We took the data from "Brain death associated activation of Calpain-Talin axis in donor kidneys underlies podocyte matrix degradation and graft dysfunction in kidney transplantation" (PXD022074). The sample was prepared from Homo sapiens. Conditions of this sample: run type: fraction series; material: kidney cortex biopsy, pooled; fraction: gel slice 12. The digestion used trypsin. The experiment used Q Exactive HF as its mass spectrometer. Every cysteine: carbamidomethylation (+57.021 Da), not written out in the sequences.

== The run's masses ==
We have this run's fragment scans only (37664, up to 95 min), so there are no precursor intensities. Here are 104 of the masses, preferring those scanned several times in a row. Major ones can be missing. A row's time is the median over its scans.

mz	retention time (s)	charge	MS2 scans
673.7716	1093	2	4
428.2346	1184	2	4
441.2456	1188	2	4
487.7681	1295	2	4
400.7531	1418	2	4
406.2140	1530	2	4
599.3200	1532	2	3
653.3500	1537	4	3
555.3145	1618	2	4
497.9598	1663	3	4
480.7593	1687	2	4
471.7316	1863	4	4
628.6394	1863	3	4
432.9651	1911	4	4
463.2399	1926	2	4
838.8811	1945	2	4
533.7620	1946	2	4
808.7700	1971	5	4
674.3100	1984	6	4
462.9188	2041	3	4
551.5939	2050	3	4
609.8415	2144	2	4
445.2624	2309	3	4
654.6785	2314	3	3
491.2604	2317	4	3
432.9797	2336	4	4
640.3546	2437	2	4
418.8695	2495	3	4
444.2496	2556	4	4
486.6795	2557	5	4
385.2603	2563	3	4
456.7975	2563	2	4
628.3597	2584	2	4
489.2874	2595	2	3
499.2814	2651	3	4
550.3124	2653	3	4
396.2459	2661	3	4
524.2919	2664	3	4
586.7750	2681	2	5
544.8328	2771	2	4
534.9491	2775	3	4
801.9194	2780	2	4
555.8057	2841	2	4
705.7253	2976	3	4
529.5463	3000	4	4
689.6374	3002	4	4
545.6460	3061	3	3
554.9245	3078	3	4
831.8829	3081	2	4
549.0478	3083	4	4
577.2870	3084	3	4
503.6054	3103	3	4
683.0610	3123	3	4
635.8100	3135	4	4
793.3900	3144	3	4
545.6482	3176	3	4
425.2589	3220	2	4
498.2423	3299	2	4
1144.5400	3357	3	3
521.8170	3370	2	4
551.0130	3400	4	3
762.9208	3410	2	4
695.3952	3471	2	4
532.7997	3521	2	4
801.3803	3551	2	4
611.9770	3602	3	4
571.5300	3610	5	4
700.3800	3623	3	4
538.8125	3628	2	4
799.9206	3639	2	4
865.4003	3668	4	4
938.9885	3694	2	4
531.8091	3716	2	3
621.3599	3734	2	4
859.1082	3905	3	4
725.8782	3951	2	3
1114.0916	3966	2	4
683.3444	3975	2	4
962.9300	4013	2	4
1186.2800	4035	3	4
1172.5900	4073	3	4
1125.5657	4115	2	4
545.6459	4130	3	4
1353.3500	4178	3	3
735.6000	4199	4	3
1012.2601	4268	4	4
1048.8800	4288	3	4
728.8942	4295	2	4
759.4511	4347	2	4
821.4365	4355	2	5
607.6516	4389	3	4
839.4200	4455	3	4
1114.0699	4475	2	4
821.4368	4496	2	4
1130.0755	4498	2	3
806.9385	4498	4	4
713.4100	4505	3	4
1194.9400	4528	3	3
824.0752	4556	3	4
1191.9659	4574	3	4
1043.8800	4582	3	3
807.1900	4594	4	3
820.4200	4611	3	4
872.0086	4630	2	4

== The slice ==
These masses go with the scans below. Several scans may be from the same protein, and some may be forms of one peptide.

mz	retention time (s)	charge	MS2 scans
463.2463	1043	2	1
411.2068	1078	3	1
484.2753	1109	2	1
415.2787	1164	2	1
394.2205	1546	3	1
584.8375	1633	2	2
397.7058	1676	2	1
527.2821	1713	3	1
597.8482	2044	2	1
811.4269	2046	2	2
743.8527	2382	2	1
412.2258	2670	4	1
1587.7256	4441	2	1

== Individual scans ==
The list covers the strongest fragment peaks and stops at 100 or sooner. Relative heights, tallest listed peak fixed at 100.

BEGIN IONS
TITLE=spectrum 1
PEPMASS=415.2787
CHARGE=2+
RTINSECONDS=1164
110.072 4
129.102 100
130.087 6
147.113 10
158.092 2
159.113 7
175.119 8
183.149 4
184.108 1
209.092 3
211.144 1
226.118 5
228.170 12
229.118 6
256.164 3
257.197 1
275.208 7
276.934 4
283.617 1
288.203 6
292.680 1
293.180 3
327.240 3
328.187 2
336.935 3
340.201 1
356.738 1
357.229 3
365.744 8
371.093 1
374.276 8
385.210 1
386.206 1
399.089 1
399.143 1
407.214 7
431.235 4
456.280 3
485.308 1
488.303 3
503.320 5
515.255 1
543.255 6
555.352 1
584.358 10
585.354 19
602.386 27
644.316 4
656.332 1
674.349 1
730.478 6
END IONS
Explained peaks:
- 129.102: y1-H2O
- 130.087: y1-NH3
- 147.113: y1
- 211.144: b2-NH3
- 228.170: b2
- 257.197: y2-H2O
- 275.208: y2
- 327.240: b3
- 328.187: int VEV
- 356.738: y6-H2O^2
- 357.229: y6-NH3^2
- 365.744: y6^2
- 374.276: y3
- 456.280: b4
- 485.308: y4-H2O
- 503.320: y4
- 555.352: b5
- 585.354: y5-NH3
- 602.386: y5
- 730.478: y6
Peptide call: VKVEVKK - secure
Protein: Splicing factor 3A subunit 2 (SF3A2, Q15428)

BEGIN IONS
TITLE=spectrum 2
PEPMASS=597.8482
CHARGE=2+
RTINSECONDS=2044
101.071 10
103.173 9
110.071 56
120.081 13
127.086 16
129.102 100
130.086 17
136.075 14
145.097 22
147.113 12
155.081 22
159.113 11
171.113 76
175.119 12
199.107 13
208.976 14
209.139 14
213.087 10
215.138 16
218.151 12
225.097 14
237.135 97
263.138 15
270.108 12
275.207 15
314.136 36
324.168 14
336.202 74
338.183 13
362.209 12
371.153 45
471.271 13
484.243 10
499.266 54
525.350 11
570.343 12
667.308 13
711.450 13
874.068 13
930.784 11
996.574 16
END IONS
Explained peaks:
- 110.071: Imm-H
- 129.102: y1-H2O
- 130.086: y1-NH3
- 147.113: y1
- 171.113: a2
- 199.107: b2
- 275.207: y2
- 314.136: b3
- 324.168: int VSH
- 338.183: int SHL
- 371.153: b4
- 484.243: b5
- 525.350: y4
- 711.450: y6
- 996.574: y9
Peptide call: (+26)-TADGIVSHLKK - probable
Protein: Protein disulfide-isomerase A3 (PDIA3, P30101)

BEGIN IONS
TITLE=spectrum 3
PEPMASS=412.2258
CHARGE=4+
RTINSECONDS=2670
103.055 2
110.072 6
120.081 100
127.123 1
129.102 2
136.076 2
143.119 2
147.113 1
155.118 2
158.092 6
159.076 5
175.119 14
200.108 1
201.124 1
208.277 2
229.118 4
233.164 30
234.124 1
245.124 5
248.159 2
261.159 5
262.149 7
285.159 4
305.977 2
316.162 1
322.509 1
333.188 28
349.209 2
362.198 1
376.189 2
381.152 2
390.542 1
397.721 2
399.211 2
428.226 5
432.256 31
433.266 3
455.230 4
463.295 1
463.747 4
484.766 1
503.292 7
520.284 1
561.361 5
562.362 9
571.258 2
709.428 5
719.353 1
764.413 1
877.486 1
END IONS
Explained peaks:
- 110.072: Imm-H
- 120.081: Imm-F
- 158.092: y1-NH3
- 159.076: int AS
- 175.119: y1
- 201.124: int LD-CO
- 229.118: int LD
- 233.164: a2
- 245.124: y2-NH3
- 261.159: b2
- 262.149: y2
- 316.162: y3-NH3
- 333.188: y3
- 376.189: b3
- 381.152: int DAGH
- 432.256: y4
- 503.292: y5
- 764.413: y7
- 877.486: y8
Peptide call: FLDAGHKLNFAVASR - secure
Protein: Protein disulfide-isomerase A3 (PDIA3, P30101)

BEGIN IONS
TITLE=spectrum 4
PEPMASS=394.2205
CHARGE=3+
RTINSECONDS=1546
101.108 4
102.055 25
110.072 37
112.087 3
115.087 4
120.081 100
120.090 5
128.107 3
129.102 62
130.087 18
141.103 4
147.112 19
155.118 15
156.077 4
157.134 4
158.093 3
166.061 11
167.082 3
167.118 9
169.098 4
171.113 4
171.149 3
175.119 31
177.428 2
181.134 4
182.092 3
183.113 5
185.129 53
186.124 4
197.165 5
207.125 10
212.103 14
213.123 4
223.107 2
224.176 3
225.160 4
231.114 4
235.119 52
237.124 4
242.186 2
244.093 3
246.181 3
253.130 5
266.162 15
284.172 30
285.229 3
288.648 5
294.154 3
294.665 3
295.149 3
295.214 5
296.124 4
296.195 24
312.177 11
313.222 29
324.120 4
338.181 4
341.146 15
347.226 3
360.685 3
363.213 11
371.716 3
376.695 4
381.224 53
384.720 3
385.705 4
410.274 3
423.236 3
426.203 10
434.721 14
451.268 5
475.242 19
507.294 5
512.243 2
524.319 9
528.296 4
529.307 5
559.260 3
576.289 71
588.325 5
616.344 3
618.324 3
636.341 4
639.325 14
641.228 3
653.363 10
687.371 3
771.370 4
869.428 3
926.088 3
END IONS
Explained peaks:
- 101.108: a1
- 102.055: Imm-E
- 110.072: Imm-H
- 120.081: Imm-F
- 129.102: y1-H2O
- 130.087: y1-NH3
- 141.103: int AP-CO
- 147.112: y1
- 157.134: int LA-CO
- 169.098: int AP
- 185.129: int LA
- 207.125: int PH-CO
- 212.103: int PN
- 224.176: b2-H2O
- 225.160: b2-NH3
- 235.119: int PH
- 242.186: b2
- 244.093: int NE
- 266.162: y2-H2O
- 284.172: y2
- 285.229: a3
- 295.214: b3-H2O
- 296.195: b3-NH3
- 313.222: b3
- 341.146: int PNE
- 363.213: y3-H2O
- 381.224: y3
- 410.274: b4
- 426.203: y7-NH3^2
- 434.721: y7^2
- 507.294: b5-NH3
- 524.319: b5
- 528.296: y4
- 636.341: b6-NH3
- 639.325: y5-H2O
- 653.363: b6
- 771.370: y6
Peptide call: KLAPNEFPHK - secure
Protein: Sorting nexin-27 (SNX27, Q96L92)

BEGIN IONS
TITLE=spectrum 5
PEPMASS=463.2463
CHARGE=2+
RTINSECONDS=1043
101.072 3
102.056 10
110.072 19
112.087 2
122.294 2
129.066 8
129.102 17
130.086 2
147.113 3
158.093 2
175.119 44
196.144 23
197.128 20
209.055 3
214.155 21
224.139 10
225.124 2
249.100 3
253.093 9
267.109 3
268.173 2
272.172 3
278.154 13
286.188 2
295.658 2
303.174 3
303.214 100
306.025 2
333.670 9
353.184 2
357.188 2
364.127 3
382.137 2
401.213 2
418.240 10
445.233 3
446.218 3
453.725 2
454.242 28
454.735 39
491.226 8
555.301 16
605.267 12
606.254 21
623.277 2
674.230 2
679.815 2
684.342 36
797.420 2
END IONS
Explained peaks:
- 101.072: a1
- 102.056: Imm-E
- 110.072: Imm-H
- 112.087: Imm-R-NH3
- 158.093: y1-NH3
- 175.119: y1
- 214.155: a2
- 224.139: b2-H2O
- 225.124: b2-NH3
- 249.100: int EH-H2O
- 253.093: int HD
- 267.109: int EH
- 278.154: y4^2
- 286.188: y2-NH3
- 303.214: y2
- 333.670: y5-H2O^2
- 353.184: b3-H2O
- 364.127: int EHD-H2O
- 382.137: int EHD
- 401.213: y3-NH3
- 418.240: y3
- 454.242: precursor-H2O^2
- 454.735: precursor-NH3^2
- 491.226: b4-NH3
- 555.301: y4
- 605.267: b5-H2O
- 606.254: b5-NH3
- 623.277: b5
- 684.342: y5
- 797.420: y6
Peptide call: QIEHDKR - secure
Protein: Rap1 GTPase-GDP dissociation stimulator 1 (RAP1GDS1, P52306)

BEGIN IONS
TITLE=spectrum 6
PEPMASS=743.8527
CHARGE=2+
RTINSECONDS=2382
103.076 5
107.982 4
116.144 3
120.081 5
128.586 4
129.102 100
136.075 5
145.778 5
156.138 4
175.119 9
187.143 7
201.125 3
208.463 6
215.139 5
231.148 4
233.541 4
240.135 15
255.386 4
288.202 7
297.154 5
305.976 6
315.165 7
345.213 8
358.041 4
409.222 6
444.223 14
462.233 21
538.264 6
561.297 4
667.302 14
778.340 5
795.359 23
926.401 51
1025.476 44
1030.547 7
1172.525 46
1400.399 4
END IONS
Explained peaks:
- 120.081: Imm-F
- 175.119: y1
- 297.154: b3-H2O
- 315.165: b3
- 409.222: y3
- 444.223: b4-H2O
- 462.233: b4
- 538.264: y4
- 561.297: b5
- 667.302: y5
- 778.340: y6-NH3
- 795.359: y6
- 926.401: y7
- 1025.476: y8
- 1172.525: y9
Peptide call: GEKFVMQEEFSR - secure
Protein: Protein disulfide-isomerase A3 (PDIA3, P30101)

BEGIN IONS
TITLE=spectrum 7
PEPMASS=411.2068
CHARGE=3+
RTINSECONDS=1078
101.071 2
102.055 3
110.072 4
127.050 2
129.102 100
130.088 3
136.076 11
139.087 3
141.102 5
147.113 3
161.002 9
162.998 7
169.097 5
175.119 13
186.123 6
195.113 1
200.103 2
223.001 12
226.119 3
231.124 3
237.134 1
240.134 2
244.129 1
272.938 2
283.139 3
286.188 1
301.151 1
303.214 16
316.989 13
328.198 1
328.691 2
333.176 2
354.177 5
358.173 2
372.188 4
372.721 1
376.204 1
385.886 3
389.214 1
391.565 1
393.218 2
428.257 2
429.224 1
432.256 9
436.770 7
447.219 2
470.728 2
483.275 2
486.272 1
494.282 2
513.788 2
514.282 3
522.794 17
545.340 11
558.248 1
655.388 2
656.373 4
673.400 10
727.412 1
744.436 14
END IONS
Explained peaks:
- 101.071: Imm-Q
- 102.055: Imm-E
- 110.072: Imm-H
- 129.102: y1-H2O
- 130.088: y1-NH3
- 136.076: Imm-Y
- 147.113: y1
- 333.176: y3
- 429.224: b3
- 447.219: y4
- 470.728: y8^2
- 558.248: y5-NH3
Peptide call: YKHVEQNGEK - probable
Protein: Sorting nexin-27 (SNX27, Q96L92)

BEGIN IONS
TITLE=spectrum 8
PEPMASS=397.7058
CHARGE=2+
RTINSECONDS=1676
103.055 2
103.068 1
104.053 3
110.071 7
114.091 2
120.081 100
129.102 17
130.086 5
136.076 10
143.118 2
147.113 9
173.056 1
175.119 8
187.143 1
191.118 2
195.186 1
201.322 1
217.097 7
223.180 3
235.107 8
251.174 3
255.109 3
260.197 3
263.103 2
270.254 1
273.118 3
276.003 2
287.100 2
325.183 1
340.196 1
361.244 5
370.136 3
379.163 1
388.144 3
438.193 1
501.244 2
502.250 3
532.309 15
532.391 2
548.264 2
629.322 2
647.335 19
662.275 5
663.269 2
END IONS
Explained peaks:
- 120.081: Imm-F
- 129.102: y1-H2O
- 130.086: y1-NH3
- 147.113: y1
- 173.056: int DG
- 235.107: a2
- 255.109: int GNT-H2O
- 260.197: y2
- 263.103: b2
- 273.118: int GNT
- 287.100: int DGN
- 361.244: y3
- 388.144: int DGNT
- 532.309: y5
- 629.322: y6-H2O
- 647.335: y6
Peptide call: FDGNTLK - secure
Protein: NudC domain-containing protein 1 (NUDCD1, Q96RS6)

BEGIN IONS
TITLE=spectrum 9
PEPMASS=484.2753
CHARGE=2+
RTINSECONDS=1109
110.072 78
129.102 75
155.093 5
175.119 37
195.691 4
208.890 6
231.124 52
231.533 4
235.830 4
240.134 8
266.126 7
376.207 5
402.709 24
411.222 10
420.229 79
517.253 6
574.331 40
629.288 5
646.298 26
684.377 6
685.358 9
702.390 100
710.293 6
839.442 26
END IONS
Explained peaks:
- 110.072: Imm-H
- 175.119: y1
- 266.126: int HQ
- 376.207: b3-H2O
- 411.222: y7-H2O^2
- 420.229: y7^2
- 574.331: y5
- 684.377: y6-H2O
- 685.358: y6-NH3
- 702.390: y6
- 839.442: y7
Peptide call: KHQTNLAR - probable
Protein: Splicing factor 3A subunit 2 (SF3A2, Q15428)

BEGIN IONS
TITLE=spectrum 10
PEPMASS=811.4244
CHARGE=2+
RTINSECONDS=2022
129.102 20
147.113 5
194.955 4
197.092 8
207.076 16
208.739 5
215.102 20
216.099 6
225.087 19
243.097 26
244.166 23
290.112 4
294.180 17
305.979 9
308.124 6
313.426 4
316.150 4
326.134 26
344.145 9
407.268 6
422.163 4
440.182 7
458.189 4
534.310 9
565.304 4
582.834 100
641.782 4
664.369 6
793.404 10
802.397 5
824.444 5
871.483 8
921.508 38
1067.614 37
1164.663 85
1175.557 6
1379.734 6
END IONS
Explained peaks:
- 129.102: y1-H2O
- 147.113: y1
- 215.102: a2
- 216.099: int TN
- 225.087: b2-H2O
- 243.097: b2
- 244.166: y2
- 294.180: int PPV
- 316.150: a3
- 326.134: b3-H2O
- 344.145: b3
- 407.268: int PPVI
- 440.182: b4-H2O
- 458.189: b4
- 534.310: y9^2
- 582.834: y10^2
- 664.369: int PPVIQE
- 871.483: y7
- 1067.614: y9
- 1164.663: y10
Peptide call: (ac)-EATNPPVIQEEKPK - favoured
Protein: Protein disulfide-isomerase A3 (PDIA3, P30101), if the peptide is right

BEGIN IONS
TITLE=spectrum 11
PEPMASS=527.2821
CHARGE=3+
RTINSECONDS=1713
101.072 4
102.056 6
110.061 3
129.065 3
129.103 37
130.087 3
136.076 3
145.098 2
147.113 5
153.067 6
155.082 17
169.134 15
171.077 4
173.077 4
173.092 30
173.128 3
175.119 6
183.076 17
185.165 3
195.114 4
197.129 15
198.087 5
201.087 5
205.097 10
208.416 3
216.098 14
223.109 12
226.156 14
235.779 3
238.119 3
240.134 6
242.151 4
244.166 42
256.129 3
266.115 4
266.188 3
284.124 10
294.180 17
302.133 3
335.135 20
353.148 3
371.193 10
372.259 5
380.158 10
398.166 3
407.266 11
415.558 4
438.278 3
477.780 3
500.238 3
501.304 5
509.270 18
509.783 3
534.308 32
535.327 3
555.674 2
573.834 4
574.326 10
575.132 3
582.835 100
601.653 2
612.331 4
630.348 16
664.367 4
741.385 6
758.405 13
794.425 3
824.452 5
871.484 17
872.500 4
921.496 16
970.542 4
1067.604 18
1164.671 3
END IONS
Explained peaks:
- 101.072: Imm-Q
- 102.056: a1
- 129.103: y1-H2O
- 130.087: y1-NH3
- 147.113: y1
- 169.134: int PV-CO
- 173.092: a2
- 183.076: b2-H2O
- 195.114: int PP
- 197.129: int PV
- 198.087: int TN-H2O
- 201.087: b2
- 216.098: int TN
- 226.156: y2-H2O
- 242.151: y4-H2O^2
- 244.166: y2
- 284.124: b3-H2O
- 294.180: int PPV
- 302.133: b3
- 371.193: y6-NH3^2
- 372.259: y3
- 398.166: b4-H2O
- 407.266: int PPVI
- 500.238: int IQEE
- 501.304: y4
- 534.308: y9^2
- 535.327: int PPVIQ
- 573.834: y10-H2O^2
- 574.326: y10-NH3^2
- 582.835: y10^2
- 612.331: y5-H2O
- 630.348: y5
- 664.367: int PPVIQE
- 741.385: y6-NH3
- 758.405: y6
- 871.484: y7
- 970.542: y8
- 1067.604: y9
- 1164.671: y10
Peptide call: EATNPPVIQEEKPK - secure
Protein: Protein disulfide-isomerase A3 (PDIA3, P30101)

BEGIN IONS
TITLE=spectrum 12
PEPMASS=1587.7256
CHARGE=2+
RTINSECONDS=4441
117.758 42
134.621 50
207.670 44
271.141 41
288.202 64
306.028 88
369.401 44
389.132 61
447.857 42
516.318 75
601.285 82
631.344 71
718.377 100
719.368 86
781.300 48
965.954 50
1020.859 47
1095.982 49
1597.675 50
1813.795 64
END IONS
Explained peaks:
- 271.141: int NGV
- 288.202: y2
- 389.132: int GESD
- 516.318: y4
- 601.285: b6
- 631.344: y5
- 718.377: y6
Peptide call: VIGESDIMQEFLSESDENYNGVSDVELR - uncertain
Protein: Sorting nexin-27 (SNX27, Q96L92), if the peptide is right

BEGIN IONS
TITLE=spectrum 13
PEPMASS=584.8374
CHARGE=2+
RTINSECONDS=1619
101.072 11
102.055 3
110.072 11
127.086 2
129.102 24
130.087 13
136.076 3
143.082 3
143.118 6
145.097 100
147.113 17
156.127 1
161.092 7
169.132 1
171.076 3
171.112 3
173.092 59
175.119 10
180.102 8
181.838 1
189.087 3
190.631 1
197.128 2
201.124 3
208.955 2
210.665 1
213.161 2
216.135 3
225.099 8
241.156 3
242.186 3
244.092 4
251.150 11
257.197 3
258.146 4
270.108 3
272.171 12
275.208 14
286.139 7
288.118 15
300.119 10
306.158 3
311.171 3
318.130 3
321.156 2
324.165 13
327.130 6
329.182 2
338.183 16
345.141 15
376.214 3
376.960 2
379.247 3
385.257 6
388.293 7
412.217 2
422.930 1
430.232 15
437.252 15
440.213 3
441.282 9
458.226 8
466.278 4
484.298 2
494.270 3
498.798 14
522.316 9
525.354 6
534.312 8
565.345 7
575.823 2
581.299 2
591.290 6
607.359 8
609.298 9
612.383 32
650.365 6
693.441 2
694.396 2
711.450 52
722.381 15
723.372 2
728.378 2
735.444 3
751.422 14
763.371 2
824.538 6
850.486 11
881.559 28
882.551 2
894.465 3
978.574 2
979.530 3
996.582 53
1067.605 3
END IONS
Compared with scan 2, this peptide measures about 26.02 Da lighter. The peaks in common include scan 2's y1, y2, y4, y6 and y9. Moved by the same mass: scan 2's b3 to 288.118, b4 to 345.141, b5 to 458.226.
Explained peaks:
- 110.072: Imm-H
- 129.102: y1-H2O
- 130.087: y1-NH3
- 143.118: int GI-CO
- 145.097: a2
- 147.113: y1
- 171.112: int GI
- 173.092: b2
- 213.161: int IV
- 225.099: int SH
- 242.186: int LK
- 244.092: int ADG
- 251.150: int HL
- 257.197: y2-H2O
- 270.108: b3-H2O
- 275.208: y2
- 286.139: int DGI
- 288.118: b3
- 306.158: int VSH-H2O
- 324.165: int VSH
- 327.130: b4-H2O
- 338.183: int SHL
- 345.141: b4
- 379.247: int HLK
- 388.293: y3
- 430.232: a5
- 437.252: int IVSH
- 440.213: b5-H2O
- 441.282: y8^2
- 458.226: b5
- 466.278: int SHLK
- 498.798: y9^2
- 525.354: y4
- 534.312: y10^2
- 612.383: y5
- 693.441: y6-H2O
- 711.450: y6
- 763.371: b8-H2O
- 824.538: y7
- 881.559: y8
- 894.465: b9
- 978.574: y9-H2O
- 996.582: y9
Peptide call: TADGIVSHLKK - secure
Protein: Protein disulfide-isomerase A3 (PDIA3, P30101)

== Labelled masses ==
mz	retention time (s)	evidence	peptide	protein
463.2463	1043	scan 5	QIEHDKR	RAP1GDS1
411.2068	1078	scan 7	YKHVEQNGEK	SNX27
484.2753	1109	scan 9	KHQTNLAR	SF3A2
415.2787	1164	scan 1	VKVEVKK	SF3A2
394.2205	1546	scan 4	KLAPNEFPHK	SNX27
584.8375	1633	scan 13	TADGIVSHLKK	PDIA3
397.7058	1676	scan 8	FDGNTLK	NUDCD1
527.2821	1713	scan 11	EATNPPVIQEEKPK	PDIA3
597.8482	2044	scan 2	(+26)-TADGIVSHLKK	PDIA3
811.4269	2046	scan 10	(ac)-EATNPPVIQEEKPK (uncertain)	PDIA3, if the peptide is right
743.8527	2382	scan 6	GEKFVMQEEFSR	PDIA3
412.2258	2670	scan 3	FLDAGHKLNFAVASR	PDIA3
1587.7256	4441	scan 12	VIGESDIMQEFLSESDENYNGVSDVELR (uncertain)	SNX27, if the peptide is right

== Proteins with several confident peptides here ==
- Scans 1 and 9: 2 peptides of Splicing factor 3A subunit 2 (SF3A2, Q15428). These scans cover residues 77-84 and 102-108 of its 464 residues.
- Scans 2, 3, 6, 11 and 13: 4 peptides of Protein disulfide-isomerase A3 (PDIA3, P30101). These scans cover residues 120-130, 290-304, 333-344 and 483-496 of its 505 residues. Scan 10 may belong here too.
- Scans 4 and 7: 2 peptides of Sorting nexin-27 (SNX27, Q96L92). These scans cover residues 170-179 and 331-340 of its 541 residues. Scan 12 may belong here too.